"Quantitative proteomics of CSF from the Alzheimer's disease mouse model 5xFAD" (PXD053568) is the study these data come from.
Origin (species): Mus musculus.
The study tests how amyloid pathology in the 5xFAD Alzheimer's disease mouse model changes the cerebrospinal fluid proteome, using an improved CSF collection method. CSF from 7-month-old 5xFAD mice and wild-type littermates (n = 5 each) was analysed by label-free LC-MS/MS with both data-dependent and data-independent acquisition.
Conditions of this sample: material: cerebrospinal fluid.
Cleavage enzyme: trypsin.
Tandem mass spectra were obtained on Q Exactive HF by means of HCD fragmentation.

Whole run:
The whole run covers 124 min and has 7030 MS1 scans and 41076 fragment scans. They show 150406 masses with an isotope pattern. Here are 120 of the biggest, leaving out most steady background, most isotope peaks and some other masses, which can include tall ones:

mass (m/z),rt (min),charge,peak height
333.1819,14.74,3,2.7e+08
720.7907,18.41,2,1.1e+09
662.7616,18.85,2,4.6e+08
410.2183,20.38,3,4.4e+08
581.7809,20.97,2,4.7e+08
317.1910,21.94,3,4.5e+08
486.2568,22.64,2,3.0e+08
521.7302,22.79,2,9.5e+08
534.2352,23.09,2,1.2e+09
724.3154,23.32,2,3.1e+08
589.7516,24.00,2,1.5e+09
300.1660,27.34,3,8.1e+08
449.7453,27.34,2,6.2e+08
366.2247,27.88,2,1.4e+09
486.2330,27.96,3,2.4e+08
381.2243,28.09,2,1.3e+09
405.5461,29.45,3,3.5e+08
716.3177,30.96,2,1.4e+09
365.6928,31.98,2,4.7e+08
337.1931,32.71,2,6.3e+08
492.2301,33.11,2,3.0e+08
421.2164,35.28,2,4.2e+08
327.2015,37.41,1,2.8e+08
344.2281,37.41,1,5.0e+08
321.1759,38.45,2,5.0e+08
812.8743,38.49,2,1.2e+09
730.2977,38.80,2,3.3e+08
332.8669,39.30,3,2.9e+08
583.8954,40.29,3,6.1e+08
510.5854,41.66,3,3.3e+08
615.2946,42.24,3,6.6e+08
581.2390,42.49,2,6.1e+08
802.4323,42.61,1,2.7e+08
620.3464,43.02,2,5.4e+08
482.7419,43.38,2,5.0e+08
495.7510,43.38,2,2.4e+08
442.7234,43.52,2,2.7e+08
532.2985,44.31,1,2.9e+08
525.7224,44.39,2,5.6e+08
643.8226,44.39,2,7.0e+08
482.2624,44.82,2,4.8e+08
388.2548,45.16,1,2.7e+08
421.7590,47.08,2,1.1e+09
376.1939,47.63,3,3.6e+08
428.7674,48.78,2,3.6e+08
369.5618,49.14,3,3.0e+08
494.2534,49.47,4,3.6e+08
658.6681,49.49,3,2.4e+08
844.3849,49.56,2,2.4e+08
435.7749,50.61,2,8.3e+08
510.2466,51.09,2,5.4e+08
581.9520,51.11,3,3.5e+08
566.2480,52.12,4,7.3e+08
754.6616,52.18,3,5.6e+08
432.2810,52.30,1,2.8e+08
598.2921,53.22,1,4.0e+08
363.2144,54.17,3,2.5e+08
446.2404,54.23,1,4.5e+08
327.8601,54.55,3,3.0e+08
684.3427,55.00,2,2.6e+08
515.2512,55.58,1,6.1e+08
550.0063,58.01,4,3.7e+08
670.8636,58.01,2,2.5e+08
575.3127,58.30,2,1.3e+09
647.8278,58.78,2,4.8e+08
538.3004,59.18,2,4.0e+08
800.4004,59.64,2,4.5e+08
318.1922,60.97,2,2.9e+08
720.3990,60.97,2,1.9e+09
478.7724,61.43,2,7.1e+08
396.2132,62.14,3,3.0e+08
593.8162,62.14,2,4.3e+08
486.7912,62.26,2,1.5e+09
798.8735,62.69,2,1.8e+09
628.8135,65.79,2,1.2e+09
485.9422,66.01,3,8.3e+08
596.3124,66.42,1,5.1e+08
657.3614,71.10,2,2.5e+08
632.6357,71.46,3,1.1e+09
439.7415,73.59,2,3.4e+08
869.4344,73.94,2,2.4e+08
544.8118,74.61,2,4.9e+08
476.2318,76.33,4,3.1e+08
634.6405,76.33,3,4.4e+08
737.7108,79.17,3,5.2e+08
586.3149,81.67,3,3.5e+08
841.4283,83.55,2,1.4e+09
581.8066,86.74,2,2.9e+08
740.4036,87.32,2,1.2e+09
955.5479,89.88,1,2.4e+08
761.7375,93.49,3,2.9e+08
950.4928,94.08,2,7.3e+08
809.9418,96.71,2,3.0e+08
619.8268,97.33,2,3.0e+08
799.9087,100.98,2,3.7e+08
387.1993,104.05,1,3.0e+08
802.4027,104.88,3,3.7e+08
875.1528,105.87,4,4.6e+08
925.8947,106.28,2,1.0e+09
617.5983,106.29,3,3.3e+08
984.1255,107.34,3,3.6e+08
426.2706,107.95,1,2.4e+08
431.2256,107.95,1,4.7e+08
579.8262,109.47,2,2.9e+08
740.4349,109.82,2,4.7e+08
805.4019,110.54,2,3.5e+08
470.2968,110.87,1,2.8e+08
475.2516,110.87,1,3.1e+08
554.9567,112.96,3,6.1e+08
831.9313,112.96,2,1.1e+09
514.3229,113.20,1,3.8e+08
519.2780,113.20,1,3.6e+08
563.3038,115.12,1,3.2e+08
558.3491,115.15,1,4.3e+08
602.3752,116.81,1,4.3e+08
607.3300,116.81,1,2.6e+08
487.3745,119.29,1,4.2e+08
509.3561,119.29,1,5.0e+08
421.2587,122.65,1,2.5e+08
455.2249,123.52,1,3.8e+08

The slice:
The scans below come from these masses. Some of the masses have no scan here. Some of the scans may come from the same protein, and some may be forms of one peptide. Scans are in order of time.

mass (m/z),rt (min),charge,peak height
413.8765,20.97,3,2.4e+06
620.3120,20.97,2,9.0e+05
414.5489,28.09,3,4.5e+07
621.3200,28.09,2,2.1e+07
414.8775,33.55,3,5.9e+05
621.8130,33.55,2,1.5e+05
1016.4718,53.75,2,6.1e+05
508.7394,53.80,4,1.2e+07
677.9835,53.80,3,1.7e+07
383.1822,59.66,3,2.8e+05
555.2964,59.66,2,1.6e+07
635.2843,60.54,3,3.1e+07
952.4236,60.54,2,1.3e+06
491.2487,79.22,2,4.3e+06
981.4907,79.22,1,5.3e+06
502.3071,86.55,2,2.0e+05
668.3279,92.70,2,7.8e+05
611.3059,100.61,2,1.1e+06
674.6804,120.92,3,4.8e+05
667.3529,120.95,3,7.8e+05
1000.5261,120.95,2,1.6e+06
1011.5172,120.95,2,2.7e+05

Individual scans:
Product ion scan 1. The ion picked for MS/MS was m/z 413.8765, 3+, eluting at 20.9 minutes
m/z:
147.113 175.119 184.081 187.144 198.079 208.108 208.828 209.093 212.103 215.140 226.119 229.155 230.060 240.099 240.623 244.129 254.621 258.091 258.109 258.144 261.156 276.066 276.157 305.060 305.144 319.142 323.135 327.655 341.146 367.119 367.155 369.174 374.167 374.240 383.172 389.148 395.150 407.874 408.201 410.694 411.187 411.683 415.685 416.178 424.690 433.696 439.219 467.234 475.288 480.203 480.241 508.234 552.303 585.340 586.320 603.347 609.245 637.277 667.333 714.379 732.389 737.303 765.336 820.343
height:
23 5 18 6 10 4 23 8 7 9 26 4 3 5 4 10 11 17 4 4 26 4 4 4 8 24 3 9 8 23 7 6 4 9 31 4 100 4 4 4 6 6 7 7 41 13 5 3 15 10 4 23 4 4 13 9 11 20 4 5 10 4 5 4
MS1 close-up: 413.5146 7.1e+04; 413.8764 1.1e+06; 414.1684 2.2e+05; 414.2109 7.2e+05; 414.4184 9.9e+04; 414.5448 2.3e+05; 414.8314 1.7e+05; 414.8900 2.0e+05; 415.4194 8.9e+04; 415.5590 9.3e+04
Fragment assignments: none made
Putative peptide: unidentified

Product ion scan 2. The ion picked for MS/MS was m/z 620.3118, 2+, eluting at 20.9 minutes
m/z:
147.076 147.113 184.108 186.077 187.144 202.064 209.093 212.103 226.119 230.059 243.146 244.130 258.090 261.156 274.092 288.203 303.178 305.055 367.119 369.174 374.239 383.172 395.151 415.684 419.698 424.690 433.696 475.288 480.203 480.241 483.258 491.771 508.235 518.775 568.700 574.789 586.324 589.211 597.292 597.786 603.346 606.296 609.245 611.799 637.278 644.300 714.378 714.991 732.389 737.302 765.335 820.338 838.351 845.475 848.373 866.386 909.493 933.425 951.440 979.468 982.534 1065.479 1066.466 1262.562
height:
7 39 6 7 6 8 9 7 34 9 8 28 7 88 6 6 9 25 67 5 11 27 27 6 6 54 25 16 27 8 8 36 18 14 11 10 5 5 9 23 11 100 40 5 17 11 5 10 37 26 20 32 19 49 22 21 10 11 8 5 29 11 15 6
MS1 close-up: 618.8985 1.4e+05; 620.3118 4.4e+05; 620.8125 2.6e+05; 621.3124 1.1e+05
Fragment assignments: none made
Putative peptide: unknown

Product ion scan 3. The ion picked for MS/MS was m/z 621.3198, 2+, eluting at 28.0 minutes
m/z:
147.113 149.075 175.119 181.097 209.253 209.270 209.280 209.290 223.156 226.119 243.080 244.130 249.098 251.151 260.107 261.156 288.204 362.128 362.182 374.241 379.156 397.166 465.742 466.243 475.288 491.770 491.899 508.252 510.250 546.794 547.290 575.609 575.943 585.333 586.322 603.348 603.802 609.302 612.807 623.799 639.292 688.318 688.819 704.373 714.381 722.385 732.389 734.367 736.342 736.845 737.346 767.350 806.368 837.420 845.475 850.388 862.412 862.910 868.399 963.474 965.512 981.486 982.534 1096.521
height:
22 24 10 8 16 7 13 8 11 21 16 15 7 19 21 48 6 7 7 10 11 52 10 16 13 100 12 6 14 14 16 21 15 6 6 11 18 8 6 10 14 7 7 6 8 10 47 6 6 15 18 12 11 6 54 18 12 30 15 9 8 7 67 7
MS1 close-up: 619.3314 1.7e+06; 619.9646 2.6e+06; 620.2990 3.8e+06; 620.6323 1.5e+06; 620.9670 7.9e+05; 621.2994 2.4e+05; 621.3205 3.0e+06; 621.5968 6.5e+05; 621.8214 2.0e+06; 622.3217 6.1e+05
Fragment assignments: y1 147.113 | HL-CO internal 223.156 | b2-NH3 243.080 | y2-NH3 244.130 | HL internal 251.151 | b2 260.107 | y2 261.156 | y3 374.241 | b3-H2O 379.156 | b3 397.166 | y4 475.288 | y8 2+ 491.770 | QHLE internal 508.252 | b4 510.250 | y9-H2O 2+ 546.794 | y9-NH3 2+ 547.290 | y5-H2O 585.333 | y5-NH3 586.322 | y5 603.348 | precursor-NH3 2+ 612.807 | b5 639.292 | y6-H2O 714.381 | y6 732.389 | b6 767.350 | y7 845.475 | b7-H2O 850.388 | b7 868.399 | b8-H2O 963.474 | y8-NH3 965.512 | b8 981.486 | y8 982.534
Putative peptide: MQHLEQTLNK - firm
Protein: Alpha-1-antitrypsin 1-2 (Serpina1b, P22599) (or a close relative)

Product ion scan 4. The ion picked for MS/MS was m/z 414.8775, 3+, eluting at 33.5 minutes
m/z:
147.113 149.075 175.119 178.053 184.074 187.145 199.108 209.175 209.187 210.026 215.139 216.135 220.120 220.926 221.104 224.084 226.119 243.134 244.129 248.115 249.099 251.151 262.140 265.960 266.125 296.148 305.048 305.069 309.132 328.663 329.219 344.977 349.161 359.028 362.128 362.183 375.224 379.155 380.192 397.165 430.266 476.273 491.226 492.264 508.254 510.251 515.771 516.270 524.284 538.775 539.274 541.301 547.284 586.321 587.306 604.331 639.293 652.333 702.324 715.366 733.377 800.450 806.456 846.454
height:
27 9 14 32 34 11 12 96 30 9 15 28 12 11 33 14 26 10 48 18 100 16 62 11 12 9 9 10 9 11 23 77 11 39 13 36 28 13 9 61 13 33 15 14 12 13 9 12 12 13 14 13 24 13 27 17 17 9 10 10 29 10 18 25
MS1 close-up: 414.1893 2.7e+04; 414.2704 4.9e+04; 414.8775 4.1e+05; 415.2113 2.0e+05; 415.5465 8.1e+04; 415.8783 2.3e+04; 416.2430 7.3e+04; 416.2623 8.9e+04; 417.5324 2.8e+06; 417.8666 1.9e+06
Relative to scan 3, the neutral mass is about 0.99 Da heavier. Recurring here: scan 3's b3, b4, b5 and y1. Moved by the same mass: that scan's y2 to 262.140, y3 to 375.224, y4 to 476.273, y5 to 604.331, y6 to 733.377.
Fragment assignments: y1 147.113 | y2-H2O 244.129 | y2 262.140 | HLE-H2O internal 362.183 | y3 375.224 | b3-H2O 379.155 | HLE internal 380.192 | b3 397.165 | y4 476.273 | y8 2+ 492.264 | QHLE internal 508.254 | b4 510.251 | y9-H2O 2+ 547.284 | y5-H2O 586.321 | y5-NH3 587.306 | y5 604.331 | b5 639.293 | y6-H2O 715.366 | y6 733.377 | y7 846.454
Putative peptide: MQHLEQTLN[Deamidated]K - firm
Protein: Alpha-1-antitrypsin 1-2 (Serpina1b, P22599) (or a close relative)

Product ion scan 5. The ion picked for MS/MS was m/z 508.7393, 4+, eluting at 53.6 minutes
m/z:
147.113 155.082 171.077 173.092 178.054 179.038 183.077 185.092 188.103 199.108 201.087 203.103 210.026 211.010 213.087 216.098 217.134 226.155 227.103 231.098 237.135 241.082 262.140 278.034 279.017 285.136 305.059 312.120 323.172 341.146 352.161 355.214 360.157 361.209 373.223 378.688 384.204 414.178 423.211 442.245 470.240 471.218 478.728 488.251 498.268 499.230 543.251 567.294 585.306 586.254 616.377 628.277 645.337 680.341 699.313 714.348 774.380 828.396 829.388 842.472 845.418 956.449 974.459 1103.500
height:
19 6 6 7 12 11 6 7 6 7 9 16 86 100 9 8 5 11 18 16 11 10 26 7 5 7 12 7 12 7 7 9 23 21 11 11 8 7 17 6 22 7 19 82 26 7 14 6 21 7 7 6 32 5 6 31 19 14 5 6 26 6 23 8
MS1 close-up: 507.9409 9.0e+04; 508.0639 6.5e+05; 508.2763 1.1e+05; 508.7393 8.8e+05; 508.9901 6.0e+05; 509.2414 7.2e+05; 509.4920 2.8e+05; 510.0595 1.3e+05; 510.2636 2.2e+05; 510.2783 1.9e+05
Fragment assignments: y1 147.113 | EA-CO internal 173.092 | EA-H2O internal 183.077 | DP-CO internal 185.092 | NT-CO internal 188.103 | PE-CO internal 199.108 | EA internal 201.087 | TE-CO internal 203.103 | DP internal 213.087 | NT internal 216.098 | b2 226.155 | PE internal 227.103 | TE internal 231.098 | HV internal 237.135 | y2 262.140 | FH internal 285.136 | y5 2+ 323.172 | PEN internal 341.146 | HVD internal 352.161 | b3-H2O 355.214 | PFD internal 360.157 | y3 361.209 | b3 373.223 | y6-H2O 2+ 378.688 | FHV internal 384.204 | EFH internal 414.178 | y7 2+ 423.211 | b4-H2O 470.240 | y8-H2O 2+ 478.728 | b4 488.251 | y4 498.268 | FHVD internal 499.230 | y9-H2O 2+ 543.251 | b5-H2O 567.294 | b5 585.306 | PFDPE internal 586.254 | y5 645.337 | b6 714.348 | y6 774.380 | b7 828.396 | y7 845.418 | y8-H2O 956.449 | y8 974.459 | y9 1103.500
Putative peptide: KPFDPENTEEAEFHVDK - firm
Protein: Alpha-1-antitrypsin 1-2 (Serpina1b, P22599)

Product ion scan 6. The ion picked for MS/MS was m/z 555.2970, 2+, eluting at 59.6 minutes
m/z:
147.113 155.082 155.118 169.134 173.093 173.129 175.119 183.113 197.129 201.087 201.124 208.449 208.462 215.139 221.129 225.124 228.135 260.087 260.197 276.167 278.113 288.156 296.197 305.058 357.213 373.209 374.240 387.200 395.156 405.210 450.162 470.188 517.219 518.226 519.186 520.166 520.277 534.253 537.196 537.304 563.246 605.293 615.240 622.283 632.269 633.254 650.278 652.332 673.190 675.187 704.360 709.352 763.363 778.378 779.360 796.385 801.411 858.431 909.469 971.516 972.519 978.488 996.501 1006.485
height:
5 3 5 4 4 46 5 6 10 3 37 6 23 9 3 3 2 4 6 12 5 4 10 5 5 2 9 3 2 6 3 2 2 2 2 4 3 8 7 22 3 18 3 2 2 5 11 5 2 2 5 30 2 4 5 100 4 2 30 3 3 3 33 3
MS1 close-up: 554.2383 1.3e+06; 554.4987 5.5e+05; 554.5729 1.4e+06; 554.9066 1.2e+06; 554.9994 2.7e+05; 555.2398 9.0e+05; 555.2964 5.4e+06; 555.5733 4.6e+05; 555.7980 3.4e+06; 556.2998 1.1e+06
Fragment assignments: y1 147.113 | a2 173.129 | b2-H2O 183.113 | b2 201.124 | NL internal 228.135 | SGD internal 260.087 | y2 260.197 | YN internal 278.113 | SIS internal 288.156 | b3-H2O 296.197 | y3-NH3 357.213 | y3 374.240 | GDYN internal 450.162 | y4-NH3 520.277 | y4 537.304 | y5 652.332 | y6 709.352 | y7-H2O 778.378 | y7-NH3 779.360 | y7 796.385 | y8 909.469 | y9-H2O 978.488 | y9 996.501
Putative peptide: LSISGDYNLK - firm
Protein: Alpha-1-antitrypsin 1-2 (Serpina1b, P22599)

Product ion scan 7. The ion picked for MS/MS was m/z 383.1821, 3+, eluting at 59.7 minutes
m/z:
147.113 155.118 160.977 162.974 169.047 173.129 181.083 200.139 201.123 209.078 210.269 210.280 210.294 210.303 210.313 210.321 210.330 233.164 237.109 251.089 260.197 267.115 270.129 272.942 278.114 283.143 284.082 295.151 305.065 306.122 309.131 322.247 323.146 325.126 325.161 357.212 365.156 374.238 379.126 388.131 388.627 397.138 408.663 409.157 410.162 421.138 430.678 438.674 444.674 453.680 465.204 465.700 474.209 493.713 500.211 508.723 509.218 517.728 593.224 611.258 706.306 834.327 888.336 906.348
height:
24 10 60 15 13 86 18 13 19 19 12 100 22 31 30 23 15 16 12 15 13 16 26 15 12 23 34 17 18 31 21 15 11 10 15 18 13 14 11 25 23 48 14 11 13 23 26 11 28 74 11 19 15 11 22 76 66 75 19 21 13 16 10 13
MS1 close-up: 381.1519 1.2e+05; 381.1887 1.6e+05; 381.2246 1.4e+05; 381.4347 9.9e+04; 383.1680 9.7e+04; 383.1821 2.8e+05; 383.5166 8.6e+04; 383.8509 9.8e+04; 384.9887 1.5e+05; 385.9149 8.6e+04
Compared with scan 6, the neutral mass is about 37.95 Da heavier. Shared peaks include that scan's b2, y1, y2 and y3. Moved by the same mass: that scan's y7 to 834.327.
Fragment assignments: y1 147.113 | a2 173.129 | b2 201.123 | y2 260.197 | y3-NH3 357.212 | y3 374.238 | y7-H2O 2+ 408.663 | y7-NH3 2+ 409.157 | y8-H2O 2+ 465.204 | y8-NH3 2+ 465.700 | y8 2+ 474.209 | y9-H2O 2+ 508.723 | y9-NH3 2+ 509.218 | y9 2+ 517.728 | b6-H2O 593.224 | y7 834.327 | b8 888.336
Putative peptide: LSISGDYNLK, carrying a calcium ion in place of two protons (+37.947 Da) at an undetermined site - good
Protein: Alpha-1-antitrypsin 1-2 (Serpina1b, P22599)

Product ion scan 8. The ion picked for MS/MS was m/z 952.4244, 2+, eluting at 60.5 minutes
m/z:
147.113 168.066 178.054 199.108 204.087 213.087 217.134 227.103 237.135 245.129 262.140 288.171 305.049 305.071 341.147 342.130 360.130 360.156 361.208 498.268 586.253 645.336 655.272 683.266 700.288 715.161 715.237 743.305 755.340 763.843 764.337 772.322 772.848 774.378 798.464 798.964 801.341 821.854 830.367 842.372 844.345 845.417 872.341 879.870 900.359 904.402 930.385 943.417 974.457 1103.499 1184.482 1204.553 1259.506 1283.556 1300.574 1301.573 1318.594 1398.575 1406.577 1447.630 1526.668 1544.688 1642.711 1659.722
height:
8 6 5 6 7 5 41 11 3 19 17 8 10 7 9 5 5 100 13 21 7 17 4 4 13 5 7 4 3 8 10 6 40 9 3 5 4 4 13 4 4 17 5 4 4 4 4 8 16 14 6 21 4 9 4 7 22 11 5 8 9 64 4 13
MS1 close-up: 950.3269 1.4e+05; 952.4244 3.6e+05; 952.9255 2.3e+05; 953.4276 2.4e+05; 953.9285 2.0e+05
Against scan 5, the neutral mass is about 128.09 Da lighter. Shared peaks include scan 5's y2, y3, y4, y5, y6, y7, y8 and y9. Shifted by that mass: that scan's b3 to 245.129 (b2 here), b4 to 360.156 (b3 here), b6 to 586.253 (b5 here), b7 to 700.288 (b6 here).
Fragment assignments: y1 147.113 | PE-CO internal 199.108 | DP internal 213.087 | a2 217.134 | PE internal 227.103 | HV internal 237.135 | b2 245.129 | y2 262.140 | PEN internal 341.147 | DPE internal 342.130 | b3 360.156 | y3 361.208 | y4 498.268 | b5 586.253 | y5 645.336 | b6-NH3 683.266 | b6 700.288 | y13-H2O 2+ 763.843 | y13-NH3 2+ 764.337 | b13 2+ 772.322 | y13 2+ 772.848 | y6 774.378 | b7 801.341 | b14 2+ 821.854 | y14 2+ 830.367 | y7 845.417 | b8 930.385 | precursor-H2O 2+ 943.417 | y8 974.457 | y9 1103.499 | y10 1204.553 | b11 1259.506 | y11-H2O 1300.574 | y11-NH3 1301.573 | y11 1318.594 | b12 1406.577 | y12 1447.630 | y13-H2O 1526.668 | y13 1544.688 | b14 1642.711 | y14 1659.722
Putative peptide: PFDPENTEEAEFHVDK - firm
Protein: Alpha-1-antitrypsin 1-2 (Serpina1b, P22599)

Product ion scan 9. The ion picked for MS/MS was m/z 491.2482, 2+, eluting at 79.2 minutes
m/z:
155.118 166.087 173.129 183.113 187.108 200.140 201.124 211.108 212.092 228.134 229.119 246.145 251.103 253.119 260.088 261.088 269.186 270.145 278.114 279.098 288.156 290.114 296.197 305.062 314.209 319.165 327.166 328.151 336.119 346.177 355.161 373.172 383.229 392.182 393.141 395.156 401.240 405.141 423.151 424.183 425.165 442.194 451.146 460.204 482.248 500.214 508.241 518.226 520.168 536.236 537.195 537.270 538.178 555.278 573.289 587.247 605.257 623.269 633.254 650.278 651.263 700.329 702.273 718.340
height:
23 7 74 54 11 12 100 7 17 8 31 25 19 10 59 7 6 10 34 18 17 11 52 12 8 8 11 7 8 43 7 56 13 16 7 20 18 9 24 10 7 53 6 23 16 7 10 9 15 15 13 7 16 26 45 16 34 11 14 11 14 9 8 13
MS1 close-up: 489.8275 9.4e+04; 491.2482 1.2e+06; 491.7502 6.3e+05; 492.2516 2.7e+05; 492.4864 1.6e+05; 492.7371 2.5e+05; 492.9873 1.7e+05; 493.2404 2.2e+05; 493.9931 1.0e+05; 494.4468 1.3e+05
Fragment assignments: a2 173.129 | b2-H2O 183.113 | b2 201.124 | y2-H2O 228.134 | y2-NH3 229.119 | y2 246.145 | SGD internal 260.088 | SIS-H2O internal 270.145 | SIS internal 288.156 | b3-H2O 296.197 | b3 314.209 | GDY internal 336.119 | ISGD internal 373.172 | b4-H2O 383.229 | y3-NH3 392.182 | DYN internal 393.141 | b4 401.240 | SGDY internal 423.151 | precursor-H2O 2+ 482.248 | b6-H2O 555.278 | b6 573.289 | y6-H2O 650.278 | y6-NH3 651.263 | b7-H2O 718.340
Putative peptide: LSISGDYNL - firm
Protein: Alpha-1-antitrypsin 1-2 (Serpina1b, P22599)

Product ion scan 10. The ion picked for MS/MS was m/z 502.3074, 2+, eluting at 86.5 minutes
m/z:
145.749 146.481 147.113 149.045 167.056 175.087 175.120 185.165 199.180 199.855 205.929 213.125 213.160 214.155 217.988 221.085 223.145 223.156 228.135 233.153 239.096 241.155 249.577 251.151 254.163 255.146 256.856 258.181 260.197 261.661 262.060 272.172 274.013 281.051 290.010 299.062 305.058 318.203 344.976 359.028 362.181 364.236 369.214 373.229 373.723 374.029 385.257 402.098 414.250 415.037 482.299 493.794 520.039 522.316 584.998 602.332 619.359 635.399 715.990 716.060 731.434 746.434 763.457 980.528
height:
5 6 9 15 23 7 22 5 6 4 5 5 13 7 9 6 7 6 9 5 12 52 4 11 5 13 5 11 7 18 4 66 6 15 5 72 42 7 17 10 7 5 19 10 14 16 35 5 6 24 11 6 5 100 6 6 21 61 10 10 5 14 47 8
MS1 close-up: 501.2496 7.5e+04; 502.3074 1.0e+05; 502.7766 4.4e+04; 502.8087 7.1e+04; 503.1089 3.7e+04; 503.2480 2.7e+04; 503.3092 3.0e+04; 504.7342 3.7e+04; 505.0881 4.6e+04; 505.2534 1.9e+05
Fragment assignments: y1 175.120 | a2 213.160 | b2-H2O 223.145 | IH-CO internal 223.156 | VQ internal 228.135 | b2 241.155 | IH internal 251.151 | y2-H2O 254.163 | y2-NH3 255.146 | y4 2+ 261.661 | y2 272.172 | y5 2+ 318.203 | IHI internal 364.236 | b3 369.214 | y6-NH3 2+ 373.723 | y3 385.257 | b4 482.299 | precursor-NH3 2+ 493.794 | y4 522.316 | b5-NH3 602.332 | b5 619.359 | y5 635.399 | y6-NH3 746.434 | y6 763.457
Putative peptide: [Formyl]-LVQIHIPR - good
Protein: Alpha-1-antitrypsin 1-2 (Serpina1b, P22599)

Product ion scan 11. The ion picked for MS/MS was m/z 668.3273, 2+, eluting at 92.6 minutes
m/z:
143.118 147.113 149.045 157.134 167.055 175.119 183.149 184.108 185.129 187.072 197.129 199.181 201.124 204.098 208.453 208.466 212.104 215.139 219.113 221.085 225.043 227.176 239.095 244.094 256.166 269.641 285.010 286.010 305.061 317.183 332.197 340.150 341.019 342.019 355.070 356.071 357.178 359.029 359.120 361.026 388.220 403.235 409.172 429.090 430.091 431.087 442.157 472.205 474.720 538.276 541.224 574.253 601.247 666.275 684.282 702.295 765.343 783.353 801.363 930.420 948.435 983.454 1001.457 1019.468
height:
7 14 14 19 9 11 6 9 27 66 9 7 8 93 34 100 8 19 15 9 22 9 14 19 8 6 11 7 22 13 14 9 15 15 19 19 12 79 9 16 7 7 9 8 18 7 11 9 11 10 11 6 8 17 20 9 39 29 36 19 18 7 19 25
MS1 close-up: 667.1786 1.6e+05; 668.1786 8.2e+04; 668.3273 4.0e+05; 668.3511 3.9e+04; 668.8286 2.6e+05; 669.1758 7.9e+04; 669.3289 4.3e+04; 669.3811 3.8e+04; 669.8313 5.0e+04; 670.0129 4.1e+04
Fragment assignments: y2-NH3 187.072 | y2 204.098 | a2 215.139 | ALA internal 256.166 | y3 317.183 | FAL internal 332.197 | b3-H2O 340.150 | LDQ internal 357.178 | DQD internal 359.120 | y4 388.220 | FALA internal 403.235 | LDQD internal 472.205 | b5 601.247 | b6-H2O 684.282 | b6 702.295 | b7-H2O 783.353 | b7 801.363 | b8-H2O 930.420 | b8 948.435 | b9-H2O 1001.457 | b9 1019.468
Putative peptide: ELDQDTVFALAN - firm
Protein: Alpha-1-antitrypsin 1-2 (Serpina1b, P22599)

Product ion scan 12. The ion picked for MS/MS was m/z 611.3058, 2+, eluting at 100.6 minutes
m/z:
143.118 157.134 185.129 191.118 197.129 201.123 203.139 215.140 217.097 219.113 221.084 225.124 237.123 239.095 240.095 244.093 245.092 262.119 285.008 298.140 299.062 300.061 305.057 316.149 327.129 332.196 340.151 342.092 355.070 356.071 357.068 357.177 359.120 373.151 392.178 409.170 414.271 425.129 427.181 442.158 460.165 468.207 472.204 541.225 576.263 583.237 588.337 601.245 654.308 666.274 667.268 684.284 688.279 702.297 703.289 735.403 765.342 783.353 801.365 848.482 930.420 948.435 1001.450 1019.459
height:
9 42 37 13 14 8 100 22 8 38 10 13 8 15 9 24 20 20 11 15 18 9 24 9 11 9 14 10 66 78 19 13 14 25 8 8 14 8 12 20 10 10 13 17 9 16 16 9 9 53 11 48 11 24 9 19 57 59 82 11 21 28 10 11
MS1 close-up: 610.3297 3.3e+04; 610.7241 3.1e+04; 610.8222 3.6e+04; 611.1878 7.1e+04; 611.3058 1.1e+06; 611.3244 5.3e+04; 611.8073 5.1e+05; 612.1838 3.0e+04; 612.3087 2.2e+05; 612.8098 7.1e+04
Against scan 11, the neutral mass is about 114.04 Da lighter. The peaks in common include scan 11's b5, b6, b7 and b8. Moved by the same mass: that scan's y3 to 203.139 (y2 here).
Fragment assignments: y2-H2O 185.129 | y2 203.139 | a2 215.140 | b2-H2O 225.124 | DTV-H2O internal 298.140 | DTV internal 316.149 | FAL internal 332.196 | b3-H2O 340.151 | LDQ internal 357.177 | DQD internal 359.120 | DQDT internal 460.165 | b4-H2O 468.207 | LDQD internal 472.204 | b5-H2O 583.237 | b5 601.245 | b6-H2O 684.284 | b6 702.297 | b7-H2O 783.353 | b7 801.365 | b8-H2O 930.420 | b8 948.435 | b9-H2O 1001.450
Putative peptide: ELDQDTVFALA - firm
Protein: Alpha-1-antitrypsin 1-2 (Serpina1b, P22599)

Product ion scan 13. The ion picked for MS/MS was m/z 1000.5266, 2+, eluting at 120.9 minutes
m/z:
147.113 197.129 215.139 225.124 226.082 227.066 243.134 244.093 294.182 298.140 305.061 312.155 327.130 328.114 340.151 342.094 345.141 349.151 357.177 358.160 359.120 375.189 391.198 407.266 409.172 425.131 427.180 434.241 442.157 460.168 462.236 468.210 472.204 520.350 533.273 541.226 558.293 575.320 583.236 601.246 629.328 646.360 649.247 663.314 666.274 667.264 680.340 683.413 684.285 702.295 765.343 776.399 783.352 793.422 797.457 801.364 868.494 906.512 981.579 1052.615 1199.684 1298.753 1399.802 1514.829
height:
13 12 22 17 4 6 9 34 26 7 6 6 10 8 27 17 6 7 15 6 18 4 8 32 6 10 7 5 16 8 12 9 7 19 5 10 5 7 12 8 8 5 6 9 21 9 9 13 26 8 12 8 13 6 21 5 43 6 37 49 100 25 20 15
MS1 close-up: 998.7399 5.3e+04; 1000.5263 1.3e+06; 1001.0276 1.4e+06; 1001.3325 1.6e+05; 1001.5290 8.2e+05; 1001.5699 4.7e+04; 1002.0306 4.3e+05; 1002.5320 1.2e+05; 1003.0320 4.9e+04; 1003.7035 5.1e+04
Relative to scan 11, this peptide measures about 664.40 Da heavier. The peaks in common include that scan's b5, b6 and b7. Shifted by that mass: scan 11's y2 to 868.494 (y7 here), y3 to 981.579 (y8 here), y4 to 1052.615 (y9 here).
Fragment assignments: y1 147.113 | a2 215.139 | b2-H2O 225.124 | b2 243.134 | DQ internal 244.093 | y2 294.182 | QDT-H2O internal 327.130 | b3-H2O 340.151 | QDT internal 345.141 | ANY internal 349.151 | LDQ internal 357.177 | b3 358.160 | DQD internal 359.120 | NYI internal 391.198 | y3 407.266 | DQDT internal 460.168 | LANY internal 462.236 | b4-H2O 468.210 | LDQD internal 472.204 | y4 520.350 | b5-H2O 583.236 | b5 601.246 | y5 683.413 | b6-H2O 684.285 | b6 702.295 | b7-H2O 783.352 | y6 797.457 | b7 801.364 | y7 868.494 | y8 981.579 | y9 1052.615 | y10 1199.684 | y11 1298.753 | y12 1399.802 | y13 1514.829
Putative peptide: ELDQDTVFALANYILFK - firm
Protein: Alpha-1-antitrypsin 1-2 (Serpina1b, P22599)

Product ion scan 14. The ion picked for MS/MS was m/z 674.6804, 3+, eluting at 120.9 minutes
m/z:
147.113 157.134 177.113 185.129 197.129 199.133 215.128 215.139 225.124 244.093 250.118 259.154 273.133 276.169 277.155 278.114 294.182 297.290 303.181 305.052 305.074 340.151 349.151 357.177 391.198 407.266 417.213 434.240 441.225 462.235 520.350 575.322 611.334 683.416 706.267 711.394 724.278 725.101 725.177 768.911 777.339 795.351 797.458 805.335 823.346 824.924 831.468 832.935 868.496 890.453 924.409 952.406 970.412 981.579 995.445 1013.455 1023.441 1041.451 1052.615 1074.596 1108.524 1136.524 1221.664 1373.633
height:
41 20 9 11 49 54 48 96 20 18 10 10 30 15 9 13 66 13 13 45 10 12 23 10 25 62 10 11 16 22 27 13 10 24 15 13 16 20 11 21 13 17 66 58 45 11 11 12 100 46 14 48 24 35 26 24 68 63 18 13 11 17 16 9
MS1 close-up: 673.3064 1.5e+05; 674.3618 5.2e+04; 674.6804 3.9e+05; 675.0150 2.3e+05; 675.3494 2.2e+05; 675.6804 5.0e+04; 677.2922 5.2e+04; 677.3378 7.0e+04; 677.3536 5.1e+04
Against scan 13, this peptide measures about 21.98 Da heavier. The peaks in common include scan 13's y2, y3, y4, y5, y6, y7, y8 and y9. Moved by the same mass: scan 13's b6 to 724.278, b7 to 823.346.
Fragment assignments: y1 147.113 | AL-CO internal 157.134 | AL internal 185.129 | a2 215.139 | b2-H2O 225.124 | DQ internal 244.093 | NY-CO internal 250.118 | y2-H2O 276.169 | y2-NH3 277.155 | NY internal 278.114 | y2 294.182 | b3-H2O 340.151 | ANY internal 349.151 | LDQ internal 357.177 | NYI internal 391.198 | y3 407.266 | LANY internal 462.235 | y4 520.350 | y5 683.416 | b6-H2O 706.267 | b6 724.278 | y13 2+ 768.911 | a7 795.351 | y6 797.458 | b7-H2O 805.335 | b7 823.346 | y14 2+ 832.935 | y7 868.496 | y15 2+ 890.453 | b8-H2O 952.406 | b8 970.412 | y8 981.579 | a9 1013.455 | b9-H2O 1023.441 | b9 1041.451 | y9 1052.615 | b10-H2O 1136.524
Putative peptide: ELDQDTVFALANYILFK and a sodium ion in place of a proton (+21.982 Da), position not fixed by the fragments - good
Protein: Alpha-1-antitrypsin 1-2 (Serpina1b, P22599)

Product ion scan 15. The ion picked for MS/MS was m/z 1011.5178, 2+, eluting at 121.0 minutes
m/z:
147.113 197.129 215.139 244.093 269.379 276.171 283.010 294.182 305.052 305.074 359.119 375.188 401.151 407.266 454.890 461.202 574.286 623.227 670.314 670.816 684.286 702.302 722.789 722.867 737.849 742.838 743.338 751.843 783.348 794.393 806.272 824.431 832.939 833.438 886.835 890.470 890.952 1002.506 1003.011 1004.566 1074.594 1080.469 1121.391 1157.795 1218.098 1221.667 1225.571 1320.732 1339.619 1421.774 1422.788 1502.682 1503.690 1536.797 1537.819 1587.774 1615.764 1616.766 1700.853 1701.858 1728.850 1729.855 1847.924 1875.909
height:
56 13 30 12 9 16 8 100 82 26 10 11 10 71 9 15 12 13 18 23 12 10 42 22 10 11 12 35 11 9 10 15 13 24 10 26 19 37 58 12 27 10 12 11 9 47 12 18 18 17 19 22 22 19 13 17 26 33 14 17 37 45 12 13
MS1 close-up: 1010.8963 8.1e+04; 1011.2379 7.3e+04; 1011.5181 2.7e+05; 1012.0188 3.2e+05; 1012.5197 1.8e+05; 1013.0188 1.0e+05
Same neutral mass and time as scan 14, whose y2, y3, y14 2+ and y15 2+ recur. So this is probably the same peptide, although on its own this scan gives no match.
Fragment assignments: none made
Putative peptide: unknown

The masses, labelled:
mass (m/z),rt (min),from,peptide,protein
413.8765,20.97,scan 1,unknown,-
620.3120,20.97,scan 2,unknown,-
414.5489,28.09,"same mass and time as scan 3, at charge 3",MQHLEQTLNK,Serpina1b (or a close relative)
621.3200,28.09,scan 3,MQHLEQTLNK,Serpina1b (or a close relative)
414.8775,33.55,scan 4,MQHLEQTLN[Deamidated]K,Serpina1b (or a close relative)
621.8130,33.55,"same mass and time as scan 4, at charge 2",MQHLEQTLN[Deamidated]K,Serpina1b (or a close relative)
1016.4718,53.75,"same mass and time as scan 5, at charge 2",KPFDPENTEEAEFHVDK,Serpina1b
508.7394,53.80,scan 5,KPFDPENTEEAEFHVDK,Serpina1b
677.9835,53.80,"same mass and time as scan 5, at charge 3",KPFDPENTEEAEFHVDK,Serpina1b
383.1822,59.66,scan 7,LSISGDYNLK with a calcium ion in place of two protons (+37.947 Da) (unlocalised),Serpina1b
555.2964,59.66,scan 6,LSISGDYNLK,Serpina1b
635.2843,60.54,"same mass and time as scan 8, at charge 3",PFDPENTEEAEFHVDK,Serpina1b
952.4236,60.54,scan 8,PFDPENTEEAEFHVDK,Serpina1b
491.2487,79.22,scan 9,LSISGDYNL,Serpina1b
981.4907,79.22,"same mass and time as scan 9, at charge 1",LSISGDYNL,Serpina1b
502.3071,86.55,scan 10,[Formyl]-LVQIHIPR,Serpina1b
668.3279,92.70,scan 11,ELDQDTVFALAN,Serpina1b
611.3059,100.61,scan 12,ELDQDTVFALA,Serpina1b
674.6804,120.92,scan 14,ELDQDTVFALANYILFK with a sodium ion in place of a proton (+21.982 Da); the site is not settled,Serpina1b
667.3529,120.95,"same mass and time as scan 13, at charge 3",ELDQDTVFALANYILFK,Serpina1b
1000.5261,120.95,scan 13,ELDQDTVFALANYILFK,Serpina1b
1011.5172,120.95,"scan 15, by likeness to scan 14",ELDQDTVFALANYILFK + a sodium ion in place of a proton (+21.982 Da) (site open),Serpina1b

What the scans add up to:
- Scans 3, 4, 5, 6, 7, 8, 9, 10, 11, 12, 13 and 14: 9 peptides of Alpha-1-antitrypsin 1-2 (Serpina1b, P22599). These scans cover residues 193-209, 214-230, 278-287 and 301-318 of its 413 residues. 1 of the peptides could also come from a close relative.